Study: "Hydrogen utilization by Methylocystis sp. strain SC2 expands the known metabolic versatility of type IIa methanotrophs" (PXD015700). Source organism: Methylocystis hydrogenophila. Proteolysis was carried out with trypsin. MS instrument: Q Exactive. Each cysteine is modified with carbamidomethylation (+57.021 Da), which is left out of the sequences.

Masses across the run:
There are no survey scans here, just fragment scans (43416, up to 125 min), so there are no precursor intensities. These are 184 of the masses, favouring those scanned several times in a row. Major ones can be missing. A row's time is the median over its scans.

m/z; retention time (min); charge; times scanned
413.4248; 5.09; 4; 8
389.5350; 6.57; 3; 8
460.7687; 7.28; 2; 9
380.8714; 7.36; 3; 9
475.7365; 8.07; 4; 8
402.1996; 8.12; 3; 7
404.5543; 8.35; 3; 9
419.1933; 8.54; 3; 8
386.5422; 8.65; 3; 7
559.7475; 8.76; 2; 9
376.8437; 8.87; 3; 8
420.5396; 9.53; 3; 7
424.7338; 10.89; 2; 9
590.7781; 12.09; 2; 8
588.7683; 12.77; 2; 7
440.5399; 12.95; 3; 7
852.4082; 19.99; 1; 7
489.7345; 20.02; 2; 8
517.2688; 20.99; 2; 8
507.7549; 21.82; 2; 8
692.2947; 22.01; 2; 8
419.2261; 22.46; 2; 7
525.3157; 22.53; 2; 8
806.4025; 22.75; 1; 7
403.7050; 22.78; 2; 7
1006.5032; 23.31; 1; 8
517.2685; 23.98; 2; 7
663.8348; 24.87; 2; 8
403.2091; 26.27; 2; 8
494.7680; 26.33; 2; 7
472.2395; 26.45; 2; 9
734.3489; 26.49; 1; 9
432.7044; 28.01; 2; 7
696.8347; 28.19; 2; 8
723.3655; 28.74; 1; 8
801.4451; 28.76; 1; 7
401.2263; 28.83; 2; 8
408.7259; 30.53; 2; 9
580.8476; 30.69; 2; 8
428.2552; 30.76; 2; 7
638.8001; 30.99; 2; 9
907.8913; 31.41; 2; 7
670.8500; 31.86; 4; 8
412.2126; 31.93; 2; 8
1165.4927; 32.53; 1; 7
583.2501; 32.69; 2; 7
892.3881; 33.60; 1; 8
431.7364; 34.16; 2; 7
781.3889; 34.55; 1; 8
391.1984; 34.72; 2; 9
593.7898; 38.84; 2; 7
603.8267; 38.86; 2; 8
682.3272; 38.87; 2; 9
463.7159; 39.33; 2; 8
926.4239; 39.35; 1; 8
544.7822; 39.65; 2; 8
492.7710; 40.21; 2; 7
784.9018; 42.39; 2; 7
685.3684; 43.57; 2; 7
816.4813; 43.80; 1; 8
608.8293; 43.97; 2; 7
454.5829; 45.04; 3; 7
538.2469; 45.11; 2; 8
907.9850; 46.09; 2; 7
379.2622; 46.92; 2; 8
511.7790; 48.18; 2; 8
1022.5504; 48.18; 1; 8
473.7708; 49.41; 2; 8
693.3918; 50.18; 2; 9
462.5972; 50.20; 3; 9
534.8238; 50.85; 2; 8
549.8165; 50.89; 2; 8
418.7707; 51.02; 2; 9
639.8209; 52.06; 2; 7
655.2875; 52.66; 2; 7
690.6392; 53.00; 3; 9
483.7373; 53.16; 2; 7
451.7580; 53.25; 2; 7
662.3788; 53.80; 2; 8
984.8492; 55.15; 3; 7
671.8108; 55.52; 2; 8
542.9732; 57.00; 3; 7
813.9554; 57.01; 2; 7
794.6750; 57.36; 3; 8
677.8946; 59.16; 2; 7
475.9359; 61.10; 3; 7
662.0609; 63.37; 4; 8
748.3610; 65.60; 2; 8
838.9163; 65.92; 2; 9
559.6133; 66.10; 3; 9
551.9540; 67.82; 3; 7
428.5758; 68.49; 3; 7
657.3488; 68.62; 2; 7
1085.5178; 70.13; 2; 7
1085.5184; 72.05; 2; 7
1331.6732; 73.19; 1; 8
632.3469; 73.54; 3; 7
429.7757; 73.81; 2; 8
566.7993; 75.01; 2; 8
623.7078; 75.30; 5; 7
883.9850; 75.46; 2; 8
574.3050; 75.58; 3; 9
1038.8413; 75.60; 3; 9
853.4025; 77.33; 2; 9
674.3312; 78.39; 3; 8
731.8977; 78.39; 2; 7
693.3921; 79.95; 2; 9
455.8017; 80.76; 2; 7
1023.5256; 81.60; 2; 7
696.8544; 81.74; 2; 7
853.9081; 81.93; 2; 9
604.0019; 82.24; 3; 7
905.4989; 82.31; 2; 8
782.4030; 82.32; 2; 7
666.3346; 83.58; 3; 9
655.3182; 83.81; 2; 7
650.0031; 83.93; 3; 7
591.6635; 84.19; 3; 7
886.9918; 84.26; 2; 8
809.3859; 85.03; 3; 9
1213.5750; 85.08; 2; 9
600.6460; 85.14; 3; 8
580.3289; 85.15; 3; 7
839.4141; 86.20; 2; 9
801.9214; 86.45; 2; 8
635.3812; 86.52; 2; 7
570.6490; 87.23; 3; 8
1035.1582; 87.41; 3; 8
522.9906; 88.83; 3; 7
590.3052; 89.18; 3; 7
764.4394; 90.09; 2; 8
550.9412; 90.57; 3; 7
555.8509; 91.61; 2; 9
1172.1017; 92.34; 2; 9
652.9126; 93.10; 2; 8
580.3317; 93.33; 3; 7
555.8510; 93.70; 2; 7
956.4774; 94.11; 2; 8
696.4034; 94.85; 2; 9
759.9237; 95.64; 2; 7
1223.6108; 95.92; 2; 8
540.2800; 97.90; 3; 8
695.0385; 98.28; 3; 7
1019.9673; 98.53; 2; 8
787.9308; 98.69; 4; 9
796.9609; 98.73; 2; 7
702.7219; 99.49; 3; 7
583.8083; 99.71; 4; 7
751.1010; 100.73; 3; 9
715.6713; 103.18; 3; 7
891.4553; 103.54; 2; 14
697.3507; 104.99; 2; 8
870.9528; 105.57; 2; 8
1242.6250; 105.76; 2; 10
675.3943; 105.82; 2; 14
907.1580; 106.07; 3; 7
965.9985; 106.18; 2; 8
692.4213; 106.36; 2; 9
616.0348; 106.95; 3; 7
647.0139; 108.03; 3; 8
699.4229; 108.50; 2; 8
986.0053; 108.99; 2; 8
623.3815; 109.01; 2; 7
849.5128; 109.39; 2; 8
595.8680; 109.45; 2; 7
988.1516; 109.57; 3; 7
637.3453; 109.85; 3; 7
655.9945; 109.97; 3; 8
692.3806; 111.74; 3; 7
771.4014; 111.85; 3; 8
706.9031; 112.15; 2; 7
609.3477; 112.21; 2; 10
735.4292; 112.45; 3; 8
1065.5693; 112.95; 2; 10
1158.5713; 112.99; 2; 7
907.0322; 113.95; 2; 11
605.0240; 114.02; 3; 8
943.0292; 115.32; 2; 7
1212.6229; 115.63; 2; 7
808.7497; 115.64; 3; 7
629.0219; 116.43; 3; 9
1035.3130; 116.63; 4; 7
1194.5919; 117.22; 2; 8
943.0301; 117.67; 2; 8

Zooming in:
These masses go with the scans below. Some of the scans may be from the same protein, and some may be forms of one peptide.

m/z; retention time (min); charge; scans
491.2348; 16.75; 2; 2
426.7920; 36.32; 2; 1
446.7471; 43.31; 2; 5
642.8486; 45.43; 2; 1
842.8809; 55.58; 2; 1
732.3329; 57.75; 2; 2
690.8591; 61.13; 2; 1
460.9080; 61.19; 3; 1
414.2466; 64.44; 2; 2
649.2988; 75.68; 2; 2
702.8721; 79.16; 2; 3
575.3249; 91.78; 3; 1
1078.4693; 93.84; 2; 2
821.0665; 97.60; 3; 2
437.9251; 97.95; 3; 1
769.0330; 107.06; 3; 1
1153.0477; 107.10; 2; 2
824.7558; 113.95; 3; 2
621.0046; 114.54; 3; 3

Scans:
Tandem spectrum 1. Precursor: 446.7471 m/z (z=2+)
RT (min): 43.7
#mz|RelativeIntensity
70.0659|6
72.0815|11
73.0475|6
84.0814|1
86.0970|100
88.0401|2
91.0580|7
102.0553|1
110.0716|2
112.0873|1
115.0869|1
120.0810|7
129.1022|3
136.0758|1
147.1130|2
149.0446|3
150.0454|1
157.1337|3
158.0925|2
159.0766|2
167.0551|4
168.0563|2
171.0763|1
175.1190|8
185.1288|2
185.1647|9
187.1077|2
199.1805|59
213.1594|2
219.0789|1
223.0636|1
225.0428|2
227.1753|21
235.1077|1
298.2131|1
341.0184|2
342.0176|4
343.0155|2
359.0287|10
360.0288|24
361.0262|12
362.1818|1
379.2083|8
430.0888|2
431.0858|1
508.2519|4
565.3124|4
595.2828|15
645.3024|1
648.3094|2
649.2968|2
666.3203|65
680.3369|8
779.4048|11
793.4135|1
Assigned peaks: y1 175.1190, y3 379.2083, y4 508.2519, y5 595.2828, y6 666.3203, y7 779.4048, b2 227.1753, b3 298.2131, y1-NH3 158.0925, y3-NH3 362.1818, y6-H2O 648.3094, y6-NH3 649.2968, a2 199.1805, int LA-CO 157.1337, int AS 159.0766, int LA 185.1288, imm L/I 86.0970, imm E 102.0553, imm R-NH3 112.0873, imm F 120.0810
Sequences that fit:
  LLASEGFR - secure, 99%
From: Transcription termination/antitermination protein NusA (nusA, A0ABX6EI30, Methylocystis rosea)

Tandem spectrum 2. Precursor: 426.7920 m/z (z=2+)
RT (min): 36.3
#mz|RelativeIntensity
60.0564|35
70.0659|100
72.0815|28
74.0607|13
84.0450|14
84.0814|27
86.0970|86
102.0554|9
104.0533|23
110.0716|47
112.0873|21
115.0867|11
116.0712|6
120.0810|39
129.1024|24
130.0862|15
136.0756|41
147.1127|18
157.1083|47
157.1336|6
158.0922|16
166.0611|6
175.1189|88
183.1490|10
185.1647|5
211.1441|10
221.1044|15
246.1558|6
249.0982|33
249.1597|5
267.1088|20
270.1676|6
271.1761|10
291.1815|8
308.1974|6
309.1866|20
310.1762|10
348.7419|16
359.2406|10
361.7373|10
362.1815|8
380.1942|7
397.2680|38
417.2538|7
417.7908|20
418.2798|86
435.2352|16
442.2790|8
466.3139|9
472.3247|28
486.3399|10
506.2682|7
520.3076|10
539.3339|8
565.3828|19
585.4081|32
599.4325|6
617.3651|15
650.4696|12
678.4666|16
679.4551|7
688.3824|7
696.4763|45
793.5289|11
Assigned peaks: y1 175.1189, y4 486.3399, y6 696.4763, y6++ 348.7419, b4 466.3139, b5 565.3828, b6 678.4666, y1-H2O 157.1083, y1-NH3 158.0922, y2-NH3 271.1761, y6-NH3 679.4551, a6 650.4696, parent-H2O++ 417.7908, parent-NH3++ 418.2798, int PI-CO 183.1490, int PI 211.1441, imm P 70.0659, imm V 72.0815, imm L/I 86.0970, imm R-NH3 112.0873
Sequences that fit:
  RPIVVLR - secure, 99%
From: NADH-quinone oxidoreductase subunit E (EHO51_09175, A0A3G8M7W1, Methylocystis rosea)

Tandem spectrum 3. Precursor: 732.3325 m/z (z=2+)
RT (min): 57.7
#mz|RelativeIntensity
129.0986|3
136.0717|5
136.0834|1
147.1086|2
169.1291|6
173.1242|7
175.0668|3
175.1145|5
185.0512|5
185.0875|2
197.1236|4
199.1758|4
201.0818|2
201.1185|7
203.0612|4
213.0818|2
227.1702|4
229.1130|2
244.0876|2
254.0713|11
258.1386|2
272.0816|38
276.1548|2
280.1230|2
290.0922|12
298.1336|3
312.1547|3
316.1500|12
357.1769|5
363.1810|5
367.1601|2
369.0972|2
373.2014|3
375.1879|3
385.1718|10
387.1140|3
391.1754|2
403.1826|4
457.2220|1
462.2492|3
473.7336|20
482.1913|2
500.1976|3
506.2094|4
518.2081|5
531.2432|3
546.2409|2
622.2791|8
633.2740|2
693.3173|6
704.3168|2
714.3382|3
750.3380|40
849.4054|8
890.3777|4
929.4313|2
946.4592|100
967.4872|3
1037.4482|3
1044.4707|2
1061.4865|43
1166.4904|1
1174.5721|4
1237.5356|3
Assigned peaks: y3 363.1810, y4 462.2492, y5 622.2791, y6 693.3173, y7 750.3380, y8 849.4054, y9 946.4592, y9++ 473.7336, y10 1061.4865, y10++ 531.2432, y11 1174.5721, b4 403.1826, b5 518.2081, y7-NH3++ 367.1601, y9-NH3 929.4313, b4-H2O 385.1718, b5-H2O 500.1976, a4 375.1879, int DPV 312.1547, int SID 316.1500
Sequences that fit:
  DSSIDPVGACVGMR - secure, 99%
From: Transcription termination/antitermination protein NusA (nusA, A0ABX6EI30, Methylocystis rosea)

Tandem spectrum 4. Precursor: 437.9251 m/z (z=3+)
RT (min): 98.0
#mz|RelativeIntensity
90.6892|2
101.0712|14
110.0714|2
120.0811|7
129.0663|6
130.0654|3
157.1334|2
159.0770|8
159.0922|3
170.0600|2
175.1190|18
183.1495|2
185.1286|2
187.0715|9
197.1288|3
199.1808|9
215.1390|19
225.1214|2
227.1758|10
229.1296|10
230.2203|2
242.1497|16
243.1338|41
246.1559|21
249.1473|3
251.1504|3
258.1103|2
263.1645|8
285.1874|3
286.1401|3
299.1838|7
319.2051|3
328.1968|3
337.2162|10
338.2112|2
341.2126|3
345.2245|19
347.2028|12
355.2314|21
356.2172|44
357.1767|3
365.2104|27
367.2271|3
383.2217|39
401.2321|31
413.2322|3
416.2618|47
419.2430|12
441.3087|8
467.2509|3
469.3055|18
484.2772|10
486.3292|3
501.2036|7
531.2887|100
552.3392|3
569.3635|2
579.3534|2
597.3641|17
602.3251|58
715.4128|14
Assigned peaks: y1 175.1190, y2 246.1559, y3 345.2245, y4 416.2618, y5 531.2887, y6 602.3251, y7 715.4128, b2 243.1338, b3 356.2172, b4 469.3055, b5 597.3641, y2-NH3 229.1296, y3-NH3 328.1968, y8-H2O++ 413.2322, b2-H2O 225.1214, b3-H2O 338.2112, b5-H2O 579.3534, a2 215.1390, a4 441.3087, a5 569.3635, int IA-CO 157.1334, int AD-CO 159.0770, int IA 185.1286, int AD 187.0715, int IL-CO 199.1808, int IL 227.1758, int LQ 242.1497, int ADA 258.1103, int DAV 286.1401, int ILQ 355.2314, int ADAV 357.1767, int EILQ 484.2772, imm Q 101.0712
Sequences that fit:
  LEILQIADAVAR - secure, 99%
From: a variant or close relative of Transcription termination/antitermination protein NusA (nusA, A0ABX6EI30, Methylocystis rosea)

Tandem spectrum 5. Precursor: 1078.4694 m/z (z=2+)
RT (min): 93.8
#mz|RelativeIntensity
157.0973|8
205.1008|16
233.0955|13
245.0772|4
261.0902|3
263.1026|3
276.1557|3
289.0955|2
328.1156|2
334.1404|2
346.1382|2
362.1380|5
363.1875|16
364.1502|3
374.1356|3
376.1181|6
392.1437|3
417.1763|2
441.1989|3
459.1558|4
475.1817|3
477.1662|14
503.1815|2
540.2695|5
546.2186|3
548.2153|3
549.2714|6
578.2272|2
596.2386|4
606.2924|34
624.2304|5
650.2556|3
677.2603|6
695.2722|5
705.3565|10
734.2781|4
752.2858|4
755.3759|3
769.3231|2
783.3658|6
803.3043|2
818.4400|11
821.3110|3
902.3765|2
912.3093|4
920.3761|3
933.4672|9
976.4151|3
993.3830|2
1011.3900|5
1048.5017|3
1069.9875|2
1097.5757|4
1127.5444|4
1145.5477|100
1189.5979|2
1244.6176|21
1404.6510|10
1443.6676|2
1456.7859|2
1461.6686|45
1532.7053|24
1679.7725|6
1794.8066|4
Assigned peaks: y2 276.1557, y3 363.1875, y4 549.2714, y5 606.2924, y6 705.3565, y7 818.4400, y8 933.4672, y9 1048.5017, y10 1145.5477, y11 1244.6176, y12 1404.6510, y13 1461.6686, y14 1532.7053, y15 1679.7725, y16 1794.8066, b2 233.0955, b3 362.1380, b4 477.1662, b5 624.2304, b6 695.2722, b7 752.2858, b9 1011.3900, y10-H2O 1127.5444, y13-H2O 1443.6676, b4-H2O 459.1558, b6-H2O 677.2603, b7-H2O 734.2781, b9-H2O 993.3830, a2 205.1008, a3 334.1404, a5 596.2386, int VG 157.0973, int ED 245.0772, int ME 261.0902, int DF 263.1026, int AGC 289.0955, int PDD 328.1156, int EDF-H2O 374.1356, int MED 376.1181, int EDF 392.1437, int PDDL 441.1989, int PDDLV 540.2695
Sequences that fit:
  TMEDFAGCVPDDLVGWSEK - secure, 99%
From: Transcription termination/antitermination protein NusA (nusA, A0ABX6EI30, Methylocystis rosea)

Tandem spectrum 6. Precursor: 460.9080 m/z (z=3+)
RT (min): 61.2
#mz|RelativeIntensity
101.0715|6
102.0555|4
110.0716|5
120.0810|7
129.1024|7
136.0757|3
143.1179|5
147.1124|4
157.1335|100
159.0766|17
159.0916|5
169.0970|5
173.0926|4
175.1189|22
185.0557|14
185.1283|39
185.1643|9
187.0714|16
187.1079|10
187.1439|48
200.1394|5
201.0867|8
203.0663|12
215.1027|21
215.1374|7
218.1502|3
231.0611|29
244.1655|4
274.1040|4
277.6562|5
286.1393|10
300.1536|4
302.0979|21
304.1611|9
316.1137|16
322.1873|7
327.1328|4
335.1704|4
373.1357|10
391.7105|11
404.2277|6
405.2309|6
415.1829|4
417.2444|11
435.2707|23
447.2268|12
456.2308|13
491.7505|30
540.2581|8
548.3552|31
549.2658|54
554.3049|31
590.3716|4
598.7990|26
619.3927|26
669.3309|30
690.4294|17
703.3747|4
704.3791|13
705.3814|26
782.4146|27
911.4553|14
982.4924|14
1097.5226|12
Assigned peaks: y1 175.1189, y2 304.1611, y3 417.2444, y4 554.3049, y4++ 277.6562, y5 669.3309, y5++ 335.1704, y6 782.4146, y6++ 391.7105, y7 911.4553, y7++ 456.2308, y8 982.4924, y8++ 491.7505, y9 1097.5226, y9++ 549.2658, y10++ 598.7990, b2 185.1283, y7-H2O++ 447.2268, y9-H2O++ 540.2581, a2 157.1335, int DA-CO 159.0766, int AE-CO 173.0926, int DA 187.0714, int VD-CO 187.1079, int AE 201.0867, int VD 215.1027, int VDA 286.1393, int DAE 316.1137, int VDAE 415.1829, imm E 102.0555, imm H 110.0716
Sequences that fit:
  ALVDAELDHLER - secure, 99%
From: Homoserine kinase (thrB, A0ABX6EL03, Methylocystis rosea)

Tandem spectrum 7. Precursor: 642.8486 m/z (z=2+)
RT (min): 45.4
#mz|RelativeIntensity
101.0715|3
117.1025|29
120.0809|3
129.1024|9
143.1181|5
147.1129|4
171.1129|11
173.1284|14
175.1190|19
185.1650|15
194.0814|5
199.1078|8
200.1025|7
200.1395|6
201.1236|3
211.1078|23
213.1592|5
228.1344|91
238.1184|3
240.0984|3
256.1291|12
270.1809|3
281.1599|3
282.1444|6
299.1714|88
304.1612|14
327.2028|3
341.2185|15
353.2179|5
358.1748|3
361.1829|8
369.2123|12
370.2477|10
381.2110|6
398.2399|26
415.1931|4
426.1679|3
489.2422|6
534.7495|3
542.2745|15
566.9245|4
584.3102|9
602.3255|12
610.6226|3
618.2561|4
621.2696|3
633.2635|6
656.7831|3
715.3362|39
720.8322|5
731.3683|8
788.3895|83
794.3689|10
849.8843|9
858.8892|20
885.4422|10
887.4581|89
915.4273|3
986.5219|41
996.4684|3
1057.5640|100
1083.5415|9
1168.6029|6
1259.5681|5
Assigned peaks: y1 175.1190, y2 304.1612, y3 361.1829, y4 489.2422, y5 602.3255, y6 731.3683, y7 788.3895, y8 887.4581, y9 986.5219, y10 1057.5640, b2 228.1344, b3 299.1714, b4 398.2399, y5-H2O 584.3102, y11-NH3 1168.6029, b2-NH3 211.1078, b3-H2O 281.1599, b3-NH3 282.1444, b4-NH3 381.2110, a2 200.1395, a4 370.2477, int AV-CO 143.1181, int AV 171.1129, int QA 200.1025, int AVV 270.1809, int AVVG 327.2028, imm Q 101.0715
Sequences that fit:
  VQAVVGELQGER - secure, 99%
From: Transcription termination/antitermination protein NusA (nusA, A0ABX6EI30, Methylocystis rosea)

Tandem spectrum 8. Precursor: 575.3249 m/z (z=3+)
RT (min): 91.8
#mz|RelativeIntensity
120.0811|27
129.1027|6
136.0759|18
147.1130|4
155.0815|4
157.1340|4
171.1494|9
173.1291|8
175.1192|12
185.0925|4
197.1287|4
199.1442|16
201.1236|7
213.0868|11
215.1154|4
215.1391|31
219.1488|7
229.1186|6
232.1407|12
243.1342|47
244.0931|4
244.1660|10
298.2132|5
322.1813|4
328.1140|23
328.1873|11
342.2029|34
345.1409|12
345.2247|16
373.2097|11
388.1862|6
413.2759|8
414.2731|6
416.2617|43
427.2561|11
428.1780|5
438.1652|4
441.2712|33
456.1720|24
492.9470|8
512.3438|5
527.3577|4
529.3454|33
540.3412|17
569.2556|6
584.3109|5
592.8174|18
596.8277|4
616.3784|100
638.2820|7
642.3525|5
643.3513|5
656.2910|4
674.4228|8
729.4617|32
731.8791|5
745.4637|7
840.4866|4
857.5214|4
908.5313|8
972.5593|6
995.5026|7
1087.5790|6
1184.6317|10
Assigned peaks: y1 175.1192, y2 232.1407, y3 345.2247, y4 416.2617, y5 529.3454, y6 616.3784, y7 729.4617, y8 857.5214, y10 1087.5790, y11 1184.6317, y11++ 592.8174, y12++ 642.3525, b2 243.1342, b3 342.2029, b4 441.2712, b5 540.3412, b9 995.5026, y2-NH3 215.1154, y8-NH3 840.4866, a2 215.1391, a4 413.2759, a5 512.3438, int VV-CO 171.1494, int LS-CO 173.1291, int PD-CO 185.0925, int VP 197.1287, int VV 199.1442, int LS 201.1236, int PD 213.0868, int EV 229.1186, int DQ 244.0931, int VVV 298.2132, int PDD 328.1140, int EVV 328.1873, int EVVV 427.2561, int PDDQ 456.1720, int PDDQL 569.2556, int PDDQLS 656.2910
Sequences that fit:
  IEVVVPDDQLSLAIGR - secure, 99%
From: Transcription termination/antitermination protein NusA (nusA, A0ABX6EI30, Methylocystis rosea)

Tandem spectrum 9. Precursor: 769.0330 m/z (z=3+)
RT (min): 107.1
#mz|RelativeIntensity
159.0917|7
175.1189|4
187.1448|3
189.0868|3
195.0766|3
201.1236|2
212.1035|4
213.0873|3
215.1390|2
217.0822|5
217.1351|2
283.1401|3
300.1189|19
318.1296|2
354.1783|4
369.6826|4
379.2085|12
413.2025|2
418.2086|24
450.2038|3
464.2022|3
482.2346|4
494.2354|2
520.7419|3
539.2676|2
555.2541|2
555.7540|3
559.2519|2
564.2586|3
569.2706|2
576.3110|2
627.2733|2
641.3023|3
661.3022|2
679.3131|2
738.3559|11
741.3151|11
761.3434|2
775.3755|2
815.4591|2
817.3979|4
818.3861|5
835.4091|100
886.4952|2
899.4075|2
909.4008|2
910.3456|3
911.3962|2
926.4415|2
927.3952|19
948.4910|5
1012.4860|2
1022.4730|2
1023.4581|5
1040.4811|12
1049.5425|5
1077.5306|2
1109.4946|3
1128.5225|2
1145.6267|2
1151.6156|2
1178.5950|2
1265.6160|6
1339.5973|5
Assigned peaks: y1 175.1189, y3 379.2085, y4 494.2354, y5 641.3023, y6 738.3559, y6++ 369.6826, y7 835.4091, y7++ 418.2086, y8 948.4910, y9 1049.5425, y10 1178.5950, y11 1265.6160, b2 212.1035, b3 283.1401, b4 354.1783, b5 482.2346, b6 569.2706, b8 741.3151, b9 927.3952, b10 1040.4811, y7-H2O 817.3979, y7-NH3 818.3861, b2-NH3 195.0766, b10-H2O 1022.4730, b10-NH3 1023.4581, b11-H2O 1109.4946, b13-H2O 1339.5973, a10 1012.4860, int TL-CO 187.1448, int SE-CO 189.0868, int IS 201.1236, int TL 215.1390, int SE 217.0822, int SET-H2O 300.1189, int SET 318.1296, int PPFDFG 661.3022, imm W 159.0917
Sequences that fit:
  NPAAQSGDWISETLPPFDFGR - secure, 98%
From: Transcription termination/antitermination protein NusA (nusA, A0ABX6EI30, Methylocystis rosea)

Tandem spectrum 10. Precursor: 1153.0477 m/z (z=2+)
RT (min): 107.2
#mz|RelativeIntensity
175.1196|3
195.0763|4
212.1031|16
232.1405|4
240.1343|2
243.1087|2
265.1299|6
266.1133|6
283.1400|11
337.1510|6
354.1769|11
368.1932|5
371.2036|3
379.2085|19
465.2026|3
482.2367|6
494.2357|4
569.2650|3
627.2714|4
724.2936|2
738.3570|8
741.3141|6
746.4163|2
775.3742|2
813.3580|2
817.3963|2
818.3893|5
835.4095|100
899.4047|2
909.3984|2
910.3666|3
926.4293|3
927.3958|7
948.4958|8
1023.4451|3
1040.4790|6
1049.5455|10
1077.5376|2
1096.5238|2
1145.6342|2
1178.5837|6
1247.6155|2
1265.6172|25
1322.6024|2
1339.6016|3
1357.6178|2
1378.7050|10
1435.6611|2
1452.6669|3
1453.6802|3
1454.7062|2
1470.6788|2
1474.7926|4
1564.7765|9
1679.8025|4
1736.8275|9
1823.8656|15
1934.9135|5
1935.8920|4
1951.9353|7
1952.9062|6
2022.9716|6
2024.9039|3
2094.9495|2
Same neutral mass as scan 9, in a different charge state and at about the same time. Shared peaks include that scan's y3, y4, y6, y7, y8, y9, y10 and y11.
Assigned peaks: y1 175.1196, y2 232.1405, y3 379.2085, y4 494.2357, y6 738.3570, y7 835.4095, y8 948.4958, y9 1049.5455, y10 1178.5837, y11 1265.6172, y12 1378.7050, y13 1564.7765, y14 1679.8025, y15 1736.8275, y16 1823.8656, y17 1951.9353, y18 2022.9716, b2 212.1031, b3 283.1400, b4 354.1769, b5 482.2367, b6 569.2650, b8 741.3141, b9 927.3958, b10 1040.4790, b13 1357.6178, b14 1470.6788, y7-H2O 817.3963, y7-NH3 818.3893, y11-H2O 1247.6155, y17-NH3 1934.9135, b2-NH3 195.0763, b3-H2O 265.1299, b3-NH3 266.1133, b4-NH3 337.1510, b5-NH3 465.2026, b8-NH3 724.2936, b9-NH3 910.3666, b10-NH3 1023.4451, b13-H2O 1339.6016, b14-H2O 1452.6669, a9 899.4047, int PAA 240.1343, int PAAQ 368.1932, b14-H2O isotope 1453.6802
Sequences that fit:
  NPAAQSGDWISETLPPFDFGR - secure, 99%
From: Transcription termination/antitermination protein NusA (nusA, A0ABX6EI30, Methylocystis rosea)

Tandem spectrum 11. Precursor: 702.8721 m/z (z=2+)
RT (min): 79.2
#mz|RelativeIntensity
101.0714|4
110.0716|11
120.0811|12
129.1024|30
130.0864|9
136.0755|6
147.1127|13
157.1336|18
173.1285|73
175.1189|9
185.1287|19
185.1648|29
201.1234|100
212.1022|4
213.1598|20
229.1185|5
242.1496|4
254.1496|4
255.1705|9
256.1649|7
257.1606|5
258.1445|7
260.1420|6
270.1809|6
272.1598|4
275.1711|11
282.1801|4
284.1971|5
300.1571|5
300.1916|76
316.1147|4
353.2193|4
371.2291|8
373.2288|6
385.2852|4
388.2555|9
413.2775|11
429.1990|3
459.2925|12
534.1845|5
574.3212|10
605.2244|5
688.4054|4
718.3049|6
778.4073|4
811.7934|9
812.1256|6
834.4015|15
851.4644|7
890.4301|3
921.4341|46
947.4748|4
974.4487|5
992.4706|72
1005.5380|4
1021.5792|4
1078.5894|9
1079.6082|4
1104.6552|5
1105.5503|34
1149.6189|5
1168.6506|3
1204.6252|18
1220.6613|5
Assigned peaks: y1 147.1127, y2 275.1711, y3 388.2555, y4 459.2925, y5 574.3212, y7 834.4015, y8 921.4341, y9 992.4706, y10 1105.5503, y11 1204.6252, b2 201.1234, b3 300.1916, b4 413.2775, y1-H2O 129.1024, y1-NH3 130.0864, y2-H2O 257.1606, y2-NH3 258.1445, y3-NH3 371.2291, b3-H2O 282.1801, a2 173.1285, int IA-CO 157.1336, int IA 185.1287, int IV-CO 185.1648, int IV 213.1598, int LQ 242.1496, int IAS-H2O 254.1496, int IAS 272.1598, int VIA 284.1971, int DAL 300.1571, int EDA 316.1147, int EDAL 429.1990, imm Q 101.0714
Sequences that fit:
  SIVIASMEDALQK - secure, 99%
From: Transcription termination/antitermination protein NusA (nusA, A0ABX6EI30, Methylocystis rosea)

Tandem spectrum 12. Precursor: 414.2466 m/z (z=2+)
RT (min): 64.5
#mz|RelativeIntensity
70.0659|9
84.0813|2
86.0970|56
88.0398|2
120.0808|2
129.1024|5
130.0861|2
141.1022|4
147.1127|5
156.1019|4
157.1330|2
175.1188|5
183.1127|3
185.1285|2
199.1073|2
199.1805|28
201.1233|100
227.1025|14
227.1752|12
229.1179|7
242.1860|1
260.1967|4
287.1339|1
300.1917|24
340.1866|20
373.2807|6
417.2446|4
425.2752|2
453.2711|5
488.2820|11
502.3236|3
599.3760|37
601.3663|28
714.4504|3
Assigned peaks: y1 147.1127, y2 260.1967, y3 373.2807, y5 599.3760, y5++ 300.1917, b2 229.1179, y1-H2O 129.1024, y1-NH3 130.0861, y2-H2O 242.1860, a2 201.1233, int EP-CO 199.1073, int EP 227.1025, int EPL 340.1866, int EPLL 453.2711, imm P 70.0659, imm K-NH3 84.0813, imm L/I 86.0970
Sequences that fit:
  EVEPLLK - uncertain, 55%
  none of these - uncertain, 45%
From: DUF1259 domain-containing protein (LMG27198_42330, A0A9W6LU68, Methylocystis echinoides), if the peptide is right
Another precursor seems to contribute: LLLAIER [z=2] - y1 175.1188, b2 227.1752, y3 417.2446, y4 488.2820, y5 601.3663, y6 714.4504

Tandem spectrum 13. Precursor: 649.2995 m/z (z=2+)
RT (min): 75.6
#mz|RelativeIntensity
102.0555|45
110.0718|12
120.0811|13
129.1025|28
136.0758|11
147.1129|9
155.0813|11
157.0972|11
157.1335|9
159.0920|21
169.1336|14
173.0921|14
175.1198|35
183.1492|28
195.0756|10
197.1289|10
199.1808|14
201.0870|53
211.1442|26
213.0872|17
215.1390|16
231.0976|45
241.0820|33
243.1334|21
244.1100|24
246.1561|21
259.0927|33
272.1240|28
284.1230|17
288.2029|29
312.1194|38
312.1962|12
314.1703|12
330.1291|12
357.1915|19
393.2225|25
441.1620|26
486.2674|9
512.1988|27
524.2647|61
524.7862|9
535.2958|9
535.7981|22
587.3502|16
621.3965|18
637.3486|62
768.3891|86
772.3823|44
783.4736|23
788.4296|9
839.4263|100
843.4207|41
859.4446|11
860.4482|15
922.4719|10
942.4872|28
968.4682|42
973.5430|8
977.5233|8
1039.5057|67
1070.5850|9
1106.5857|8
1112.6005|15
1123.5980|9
Assigned peaks: y1 175.1198, y2 246.1561, y3 393.2225, y4 524.2647, y5 637.3486, y6 768.3891, y7 839.4263, y8 968.4682, y9 1039.5057, b2 259.0927, b3 330.1291, b2-H2O 241.0820, b3-H2O 312.1194, b4-H2O 441.1620, b5-H2O 512.1988, a1 102.0555, a2 231.0976, int EA-CO 173.0921, int EA 201.0870, int AEA 272.1240, imm F 120.0811
Sequences that fit:
  EEAEAMIMFAR - secure, 99%
From: Transcription termination/antitermination protein NusA (nusA, A0ABX6EI30, Methylocystis rosea)
Another precursor seems to contribute: WGLVAPEEIER [z=2] - b2 244.1100, b3 357.1915, y6 772.3823, y7 843.4207, y8 942.4872, y10 1112.6005

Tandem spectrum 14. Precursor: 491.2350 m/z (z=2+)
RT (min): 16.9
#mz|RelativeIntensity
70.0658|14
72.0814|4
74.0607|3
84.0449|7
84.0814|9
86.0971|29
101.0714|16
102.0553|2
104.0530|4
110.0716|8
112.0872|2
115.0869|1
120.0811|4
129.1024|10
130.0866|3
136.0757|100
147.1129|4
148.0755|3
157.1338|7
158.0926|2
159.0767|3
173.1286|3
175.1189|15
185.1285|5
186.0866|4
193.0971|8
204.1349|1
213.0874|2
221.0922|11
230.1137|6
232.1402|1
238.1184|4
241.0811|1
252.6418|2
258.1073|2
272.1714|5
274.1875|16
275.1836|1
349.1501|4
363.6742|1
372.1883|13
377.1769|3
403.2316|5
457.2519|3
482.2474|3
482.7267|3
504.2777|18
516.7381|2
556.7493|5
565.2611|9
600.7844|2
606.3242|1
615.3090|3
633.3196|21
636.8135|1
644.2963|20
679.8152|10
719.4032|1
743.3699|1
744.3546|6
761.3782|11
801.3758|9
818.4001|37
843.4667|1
Assigned peaks: y1 175.1189, y2 274.1875, y3 403.2316, y4 504.2777, y4++ 252.6418, y5 633.3196, y6 761.3782, y7 818.4001, b2 221.0922, b3 349.1501, y1-NH3 158.0926, y5-H2O 615.3090, y6-H2O 743.3699, y6-NH3 744.3546, y6-H2O++ 372.1883, y7-NH3 801.3758, a2 193.0971, parent-NH3++ 482.7267, int GQ 186.0866, int QE-CO 230.1137, int QE 258.1073, imm V 72.0814, imm T 74.0607, imm E-H2O 84.0449, imm Q 101.0714, imm E 102.0553, imm R-NH3 112.0872, imm Y 136.0757
Sequences that fit:
  YGQETEVR - secure, 99%
From: Transcription termination/antitermination protein NusA (nusA, A0ABX6EI30, Methylocystis rosea)

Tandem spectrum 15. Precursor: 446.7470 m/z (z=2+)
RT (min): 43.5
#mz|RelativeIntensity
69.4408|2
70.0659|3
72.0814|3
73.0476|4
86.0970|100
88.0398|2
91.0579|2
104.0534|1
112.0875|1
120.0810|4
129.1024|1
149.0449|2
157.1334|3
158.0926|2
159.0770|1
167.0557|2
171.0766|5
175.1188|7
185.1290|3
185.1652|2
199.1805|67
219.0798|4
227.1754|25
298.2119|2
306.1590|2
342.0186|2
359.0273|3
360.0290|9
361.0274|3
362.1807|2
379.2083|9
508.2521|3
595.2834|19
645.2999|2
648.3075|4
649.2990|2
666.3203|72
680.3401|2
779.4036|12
Same precursor as scan 1 and at about the same time. Recurring here: scan 1's b2, b3, y1, y3, y4, y5, y6 and y7.
Assigned peaks: y1 175.1188, y3 379.2083, y4 508.2521, y5 595.2834, y6 666.3203, y7 779.4036, b2 227.1754, b3 298.2119, y1-NH3 158.0926, y3-NH3 362.1807, y6-H2O 648.3075, y6-NH3 649.2990, a2 199.1805, int LA-CO 157.1334, int AS 159.0770, int LA 185.1290, imm L/I 86.0970, imm R-NH3 112.0875, imm F 120.0810
Sequences that fit:
  LLASEGFR - secure, 99%
From: Transcription termination/antitermination protein NusA (nusA, A0ABX6EI30, Methylocystis rosea)

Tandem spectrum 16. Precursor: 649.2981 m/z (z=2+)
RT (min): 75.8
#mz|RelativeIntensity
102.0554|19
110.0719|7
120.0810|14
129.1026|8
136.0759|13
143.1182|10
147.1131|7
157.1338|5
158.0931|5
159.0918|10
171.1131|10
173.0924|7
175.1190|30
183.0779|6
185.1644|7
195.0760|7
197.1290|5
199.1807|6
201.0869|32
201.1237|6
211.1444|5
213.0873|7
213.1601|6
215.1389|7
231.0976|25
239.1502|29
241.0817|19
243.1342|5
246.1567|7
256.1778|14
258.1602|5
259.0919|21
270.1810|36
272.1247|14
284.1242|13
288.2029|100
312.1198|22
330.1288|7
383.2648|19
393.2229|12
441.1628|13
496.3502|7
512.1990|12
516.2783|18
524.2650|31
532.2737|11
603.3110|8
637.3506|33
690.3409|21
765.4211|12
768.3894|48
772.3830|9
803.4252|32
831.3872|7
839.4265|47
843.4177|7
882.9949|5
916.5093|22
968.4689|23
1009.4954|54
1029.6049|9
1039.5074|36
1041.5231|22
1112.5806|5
Same precursor as scan 13 and at about the same time. Shared peaks include scan 13's y2, y3, y4, y5, y6, y7, y8 and y9.
Assigned peaks: y1 175.1190, y2 246.1567, y3 393.2229, y4 524.2650, y5 637.3506, y6 768.3894, y7 839.4265, y8 968.4689, y9 1039.5074, b2 259.0919, b3 330.1288, y1-NH3 158.0931, b2-H2O 241.0817, b3-H2O 312.1198, b4-H2O 441.1628, b5-H2O 512.1990, a1 102.0554, a2 231.0976, int AEA 272.1247, imm F 120.0810
Sequences that fit:
  EEAEAMIMFAR - secure, 99%
From: Transcription termination/antitermination protein NusA (nusA, A0ABX6EI30, Methylocystis rosea)
Another precursor seems to contribute: GIVLILSSPSGAGK [z=2] - y1 147.1131, b2 171.1131, b3 270.1810, b4 383.2648, b5 496.3502, y6 516.2783, y7 603.3110, y8 690.3409, y9 803.4252, y10 916.5093

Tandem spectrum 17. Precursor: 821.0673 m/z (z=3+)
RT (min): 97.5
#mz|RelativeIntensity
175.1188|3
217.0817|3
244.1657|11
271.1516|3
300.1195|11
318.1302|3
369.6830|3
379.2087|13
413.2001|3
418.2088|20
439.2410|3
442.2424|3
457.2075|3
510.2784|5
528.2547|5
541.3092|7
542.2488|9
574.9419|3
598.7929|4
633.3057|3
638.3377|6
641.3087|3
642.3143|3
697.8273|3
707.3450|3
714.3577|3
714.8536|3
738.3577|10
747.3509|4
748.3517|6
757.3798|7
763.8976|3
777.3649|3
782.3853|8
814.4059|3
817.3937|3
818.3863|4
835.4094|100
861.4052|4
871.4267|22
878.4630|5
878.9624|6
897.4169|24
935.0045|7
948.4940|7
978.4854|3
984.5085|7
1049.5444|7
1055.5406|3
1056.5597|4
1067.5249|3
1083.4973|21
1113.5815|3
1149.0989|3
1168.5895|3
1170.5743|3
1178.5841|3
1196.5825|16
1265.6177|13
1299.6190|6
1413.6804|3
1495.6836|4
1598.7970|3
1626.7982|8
Compared with scan 10, the neutral mass is about 156.10 Da heavier. Shared peaks include that scan's y1, y3, y6, y7, y8, y9, y10 and y11. Shifted by that mass: scan 10's b3 to 439.2410 (b4 here), b4 to 510.2784 (b5 here), b5 to 638.3377 (b6 here), b8 to 897.4169 (b9 here), b9 to 1083.4973 (b10 here).
Assigned peaks: y1 175.1188, y3 379.2087, y5 641.3087, y6 738.3577, y6++ 369.6830, y7 835.4094, y7++ 418.2088, y8 948.4940, y9 1049.5444, y10 1178.5841, y11 1265.6177, y11++ 633.3057, b2 271.1516, b4 439.2410, b5 510.2784, b6 638.3377, b8 782.3853, b9 897.4169, b10 1083.4973, b10++ 542.2488, b11 1196.5825, b11++ 598.7929, b12++ 642.3143, b15 1626.7982, y7-H2O 817.3937, y7-NH3 818.3863, b13-H2O++ 697.8273, b14-H2O 1495.6836, b14-H2O++ 748.3517, a11 1168.5895, a15 1598.7970, int SE 217.0817, int SET-H2O 300.1195, int SET 318.1302, int PPFD 457.2075
Sequences that fit:
  RNPAAQSGDWISETLPPFDFGR - secure, 99%
From: Transcription termination/antitermination protein NusA (nusA, A0ABX6EI30, Methylocystis rosea)
Another precursor seems to contribute: RADVVTDGGIADEILANAPLREDHYFVVPK [z=4] - y2 244.1657, b4 442.2424, b5 541.3092, b7 757.3798, b8 814.4059, b9 871.4267, b10 984.5085, b12 1170.5743, b13 1299.6190

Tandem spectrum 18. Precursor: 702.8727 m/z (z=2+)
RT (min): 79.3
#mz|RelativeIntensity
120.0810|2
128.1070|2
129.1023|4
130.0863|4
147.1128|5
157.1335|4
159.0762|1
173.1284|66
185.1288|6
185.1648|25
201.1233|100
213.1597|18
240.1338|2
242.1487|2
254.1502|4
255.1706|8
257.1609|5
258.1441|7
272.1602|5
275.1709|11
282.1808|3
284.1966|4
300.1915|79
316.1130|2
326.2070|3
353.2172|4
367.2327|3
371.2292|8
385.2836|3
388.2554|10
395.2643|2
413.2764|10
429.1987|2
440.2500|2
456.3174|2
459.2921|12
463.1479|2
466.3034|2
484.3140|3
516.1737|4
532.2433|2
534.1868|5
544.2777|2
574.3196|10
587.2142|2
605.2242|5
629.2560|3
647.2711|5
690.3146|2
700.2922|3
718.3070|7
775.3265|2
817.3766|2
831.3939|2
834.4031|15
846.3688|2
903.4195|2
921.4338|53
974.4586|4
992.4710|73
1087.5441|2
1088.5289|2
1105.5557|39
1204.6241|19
Same precursor as scan 11 and at about the same time. Recurring here: scan 11's y3, y4, y5, y7, y8, y9, y10 and y11.
Assigned peaks: y1 147.1128, y2 275.1709, y3 388.2554, y4 459.2921, y5 574.3196, y7 834.4031, y8 921.4338, y9 992.4710, y10 1105.5557, y11 1204.6241, b2 201.1233, b3 300.1915, b4 413.2764, b5 484.3140, y1-H2O 129.1023, y1-NH3 130.0863, y2-H2O 257.1609, y2-NH3 258.1441, y3-NH3 371.2292, y7-NH3 817.3766, y8-H2O 903.4195, y9-H2O 974.4586, y10-H2O 1087.5441, y10-NH3 1088.5289, y10-H2O++ 544.2777, b3-H2O 282.1808, b4-H2O 395.2643, b5-H2O 466.3034, a2 173.1284, a4 385.2836, a5 456.3174, int IA-CO 157.1335, int AS 159.0762, int IA 185.1288, int IV-CO 185.1648, int IV 213.1597, int LQ 242.1487, int IAS-H2O 254.1502, int IAS 272.1602, int VIA 284.1966, int EDA 316.1130, int EDAL 429.1987, int SMED 463.1479
Sequences that fit:
  SIVIASMEDALQK - secure, 99%
From: Transcription termination/antitermination protein NusA (nusA, A0ABX6EI30, Methylocystis rosea)

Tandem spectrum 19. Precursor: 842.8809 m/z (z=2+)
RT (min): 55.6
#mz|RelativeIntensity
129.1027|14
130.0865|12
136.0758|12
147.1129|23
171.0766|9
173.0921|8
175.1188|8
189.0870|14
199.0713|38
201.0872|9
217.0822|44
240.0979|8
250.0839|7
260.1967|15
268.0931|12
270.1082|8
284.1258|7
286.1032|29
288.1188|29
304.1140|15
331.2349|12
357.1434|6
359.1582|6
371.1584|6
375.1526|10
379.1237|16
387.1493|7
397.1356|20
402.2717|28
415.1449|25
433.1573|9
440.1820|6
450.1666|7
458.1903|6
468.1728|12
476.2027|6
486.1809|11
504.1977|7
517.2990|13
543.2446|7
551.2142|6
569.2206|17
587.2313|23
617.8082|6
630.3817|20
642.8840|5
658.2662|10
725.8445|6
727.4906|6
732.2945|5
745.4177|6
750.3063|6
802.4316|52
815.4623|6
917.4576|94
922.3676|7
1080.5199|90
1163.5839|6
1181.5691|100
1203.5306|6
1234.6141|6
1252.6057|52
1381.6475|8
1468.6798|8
Assigned peaks: y1 147.1129, y2 260.1967, y3 331.2349, y4 402.2717, y5 517.2990, y6 630.3817, y8 802.4316, y9 917.4576, y10 1080.5199, y11 1181.5691, y12 1252.6057, y13 1381.6475, y14 1468.6798, b2 217.0822, b3 304.1140, b4 433.1573, b5 504.1977, y1-H2O 129.1027, y1-NH3 130.0865, y14-H2O++ 725.8445, b2-H2O 199.0713, b3-H2O 286.1032, b4-H2O 415.1449, b5-H2O 486.1809, b6-H2O 587.2313, a2 189.0870, a5 476.2027, int AT 173.0921, int EA 201.0872, int SEA-H2O 270.1082, int SEA 288.1188, int SSEA 375.1526, imm Y 136.0758
Sequences that fit:
  ESSEATYDGDLDAAIK - secure, 99%
From: 3-oxoacyl-ACP reductase (F7D13_12045, A0ABX6EIV4, Methylocystis rosea)

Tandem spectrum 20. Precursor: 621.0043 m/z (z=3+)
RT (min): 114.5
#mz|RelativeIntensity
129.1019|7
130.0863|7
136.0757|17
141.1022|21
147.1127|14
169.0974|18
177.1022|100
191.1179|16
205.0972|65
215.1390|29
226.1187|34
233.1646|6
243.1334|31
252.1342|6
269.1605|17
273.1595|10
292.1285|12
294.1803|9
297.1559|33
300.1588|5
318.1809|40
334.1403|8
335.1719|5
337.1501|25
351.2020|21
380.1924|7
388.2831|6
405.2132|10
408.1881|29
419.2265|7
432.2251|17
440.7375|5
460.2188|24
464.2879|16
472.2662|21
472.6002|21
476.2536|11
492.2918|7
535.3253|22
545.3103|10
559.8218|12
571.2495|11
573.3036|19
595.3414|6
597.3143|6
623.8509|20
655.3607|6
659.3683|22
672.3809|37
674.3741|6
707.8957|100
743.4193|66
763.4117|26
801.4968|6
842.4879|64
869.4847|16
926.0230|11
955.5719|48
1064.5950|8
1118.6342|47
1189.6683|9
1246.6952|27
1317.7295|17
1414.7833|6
Assigned peaks: y1 147.1127, y2 294.1803, y3 351.2020, y4 464.2879, y5 535.3253, y6 672.3809, y7 743.4193, y8 842.4879, y9 955.5719, y10 1118.6342, y10++ 559.8218, y11 1189.6683, y11++ 595.3414, y12 1246.6952, y12++ 623.8509, y13 1317.7295, y13++ 659.3683, y14 1414.7833, y14++ 707.8957, b2 205.0972, b3 318.1809, y1-H2O 129.1019, y1-NH3 130.0863, y6-NH3 655.3607, y15-H2O++ 763.4117, a2 177.1022, int PA-CO 141.1022, int PA 169.0974, int IE-CO 215.1390, int PAG 226.1187, int IE 243.1334, int GAY 292.1285, int PAGA 297.1559, int GAYL 405.2132, int PAGAY 460.2188, int PAGAYL 573.3036, imm Y 136.0757
Sequences that fit:
  GFIEPAGAYLVAHALGFK - secure, 99%
From: 3-oxoacyl-ACP reductase (F7D13_12045, A0ABX6EIV4, Methylocystis rosea)

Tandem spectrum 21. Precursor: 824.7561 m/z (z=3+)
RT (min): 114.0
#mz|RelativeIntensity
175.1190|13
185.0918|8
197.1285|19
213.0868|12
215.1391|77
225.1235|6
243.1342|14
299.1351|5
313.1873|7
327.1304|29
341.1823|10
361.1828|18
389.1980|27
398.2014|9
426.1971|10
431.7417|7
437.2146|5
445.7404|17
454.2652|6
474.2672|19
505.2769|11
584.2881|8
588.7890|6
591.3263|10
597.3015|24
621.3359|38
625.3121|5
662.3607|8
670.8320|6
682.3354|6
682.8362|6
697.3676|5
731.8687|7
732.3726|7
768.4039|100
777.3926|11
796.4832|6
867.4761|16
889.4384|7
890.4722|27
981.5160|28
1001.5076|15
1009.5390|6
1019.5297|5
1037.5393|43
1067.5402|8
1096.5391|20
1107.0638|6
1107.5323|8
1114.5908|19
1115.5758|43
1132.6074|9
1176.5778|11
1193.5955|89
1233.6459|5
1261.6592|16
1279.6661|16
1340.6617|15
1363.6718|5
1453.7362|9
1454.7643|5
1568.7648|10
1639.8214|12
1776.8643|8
Assigned peaks: none made
Sequences that fit: not identified

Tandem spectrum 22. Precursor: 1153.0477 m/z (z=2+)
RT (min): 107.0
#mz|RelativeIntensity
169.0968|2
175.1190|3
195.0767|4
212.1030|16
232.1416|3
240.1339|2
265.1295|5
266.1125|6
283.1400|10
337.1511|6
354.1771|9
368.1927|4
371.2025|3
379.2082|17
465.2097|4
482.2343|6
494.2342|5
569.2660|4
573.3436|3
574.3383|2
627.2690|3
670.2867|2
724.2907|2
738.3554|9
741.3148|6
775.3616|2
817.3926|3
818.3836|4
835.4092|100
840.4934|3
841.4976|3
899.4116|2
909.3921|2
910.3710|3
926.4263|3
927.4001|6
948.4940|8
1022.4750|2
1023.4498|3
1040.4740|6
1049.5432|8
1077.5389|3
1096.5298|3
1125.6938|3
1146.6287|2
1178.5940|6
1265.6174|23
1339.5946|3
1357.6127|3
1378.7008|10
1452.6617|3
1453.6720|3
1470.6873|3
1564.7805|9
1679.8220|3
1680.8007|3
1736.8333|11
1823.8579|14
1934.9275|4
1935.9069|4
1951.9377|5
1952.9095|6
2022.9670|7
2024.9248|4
Same precursor as scan 10 and at about the same time. The peaks in common include scan 10's y11, y12, y13, y14, y15, y16, y17 and y18.
Assigned peaks: y1 175.1190, y2 232.1416, y3 379.2082, y4 494.2342, y6 738.3554, y7 835.4092, y8 948.4940, y9 1049.5432, y10 1178.5940, y11 1265.6174, y12 1378.7008, y13 1564.7805, y14 1679.8220, y15 1736.8333, y16 1823.8579, y17 1951.9377, y18 2022.9670, b2 212.1030, b3 283.1400, b4 354.1771, b5 482.2343, b6 569.2660, b8 741.3148, b9 927.4001, b10 1040.4740, b13 1357.6127, b14 1470.6873, y7-H2O 817.3926, y7-NH3 818.3836, b2-NH3 195.0767, b3-H2O 265.1295, b3-NH3 266.1125, b4-NH3 337.1511, b5-NH3 465.2097, b8-NH3 724.2907, b9-H2O 909.3921, b9-NH3 910.3710, b10-H2O 1022.4750, b10-NH3 1023.4498, b13-H2O 1339.5946, b14-H2O 1452.6617, b14-NH3 1453.6720, int PA 169.0968, int PAA 240.1339, int PAAQ 368.1927
Sequences that fit:
  NPAAQSGDWISETLPPFDFGR - secure, 99%
From: Transcription termination/antitermination protein NusA (nusA, A0ABX6EI30, Methylocystis rosea)

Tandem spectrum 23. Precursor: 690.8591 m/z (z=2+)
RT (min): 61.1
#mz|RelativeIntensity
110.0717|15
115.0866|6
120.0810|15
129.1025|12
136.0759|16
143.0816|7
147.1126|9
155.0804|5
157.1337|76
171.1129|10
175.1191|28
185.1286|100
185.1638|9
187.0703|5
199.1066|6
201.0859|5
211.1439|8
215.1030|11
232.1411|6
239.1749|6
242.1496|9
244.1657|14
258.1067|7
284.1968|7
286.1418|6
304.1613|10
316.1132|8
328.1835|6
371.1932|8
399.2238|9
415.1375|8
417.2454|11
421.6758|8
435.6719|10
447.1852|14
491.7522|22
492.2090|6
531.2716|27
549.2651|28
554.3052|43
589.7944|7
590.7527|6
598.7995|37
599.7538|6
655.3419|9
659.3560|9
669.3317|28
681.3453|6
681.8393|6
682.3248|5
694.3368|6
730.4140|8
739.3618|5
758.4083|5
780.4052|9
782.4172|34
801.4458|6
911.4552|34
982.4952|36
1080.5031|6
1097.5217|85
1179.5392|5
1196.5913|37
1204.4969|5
Same neutral mass as scan 6, in a different charge state and at about the same time. Shared peaks include that scan's y5, y6, y7, y8, y8++, y9, y9++ and y10++.
Assigned peaks: y1 175.1191, y2 304.1613, y3 417.2454, y4 554.3052, y5 669.3317, y6 782.4172, y7 911.4552, y8 982.4952, y8++ 491.7522, y9 1097.5217, y9++ 549.2651, y10 1196.5913, y10++ 598.7995, y11++ 655.3419, b2 185.1286, b3 284.1968, b4 399.2238, y9-NH3 1080.5031, y10-H2O++ 589.7944, a2 157.1337, int DA 187.0703, int AE 201.0859, int VD 215.1030, int VDA 286.1418, int DAE 316.1132, imm H 110.0717
Sequences that fit:
  ALVDAELDHLER - secure, 99%
From: Homoserine kinase (thrB, A0ABX6EL03, Methylocystis rosea)

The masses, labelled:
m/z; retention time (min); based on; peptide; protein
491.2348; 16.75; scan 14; YGQETEVR; nusA
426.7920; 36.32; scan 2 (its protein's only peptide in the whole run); RPIVVLR; NADH-quinone oxidoreductase subunit E (A0A3G8M7W1) (rests on one peptide)
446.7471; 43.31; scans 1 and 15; LLASEGFR; nusA
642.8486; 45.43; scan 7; VQAVVGELQGER; nusA
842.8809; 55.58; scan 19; ESSEATYDGDLDAAIK; 3-oxoacyl-ACP reductase (A0ABX6EIV4)
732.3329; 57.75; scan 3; DSSIDPVGACVGMR; nusA
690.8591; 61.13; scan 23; ALVDAELDHLER; thrB
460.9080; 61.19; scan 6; ALVDAELDHLER; thrB
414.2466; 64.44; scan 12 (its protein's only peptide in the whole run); EVEPLLK (uncertain); DUF1259 domain-containing protein (A0A9W6LU68), if the peptide is right (rests on one peptide)
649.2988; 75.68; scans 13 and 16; EEAEAMIMFAR; nusA
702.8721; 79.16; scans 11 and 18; SIVIASMEDALQK; nusA
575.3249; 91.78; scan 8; IEVVVPDDQLSLAIGR; nusA
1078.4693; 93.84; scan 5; TMEDFAGCVPDDLVGWSEK; nusA
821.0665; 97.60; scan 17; RNPAAQSGDWISETLPPFDFGR; nusA
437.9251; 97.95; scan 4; LEILQIADAVAR; a variant or close relative of nusA
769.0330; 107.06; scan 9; NPAAQSGDWISETLPPFDFGR; nusA
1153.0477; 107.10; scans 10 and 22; NPAAQSGDWISETLPPFDFGR; nusA
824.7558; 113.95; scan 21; unlabelled; -
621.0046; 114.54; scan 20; GFIEPAGAYLVAHALGFK; 3-oxoacyl-ACP reductase (A0ABX6EIV4)

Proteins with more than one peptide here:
- Scans 1, 3, 4, 5, 7, 8, 9, 10, 11, 13, 14, 15, 16, 17, 18 and 22: 11 peptides of Transcription termination/antitermination protein NusA (nusA, A0ABX6EI30, Methylocystis rosea) or of its close relatives.
- Scans 19 and 20: 2 peptides of 3-oxoacyl-ACP reductase (F7D13_12045, A0ABX6EIV4, Methylocystis rosea). These scans cover residues 26-41 and 97-114 of its 343 residues.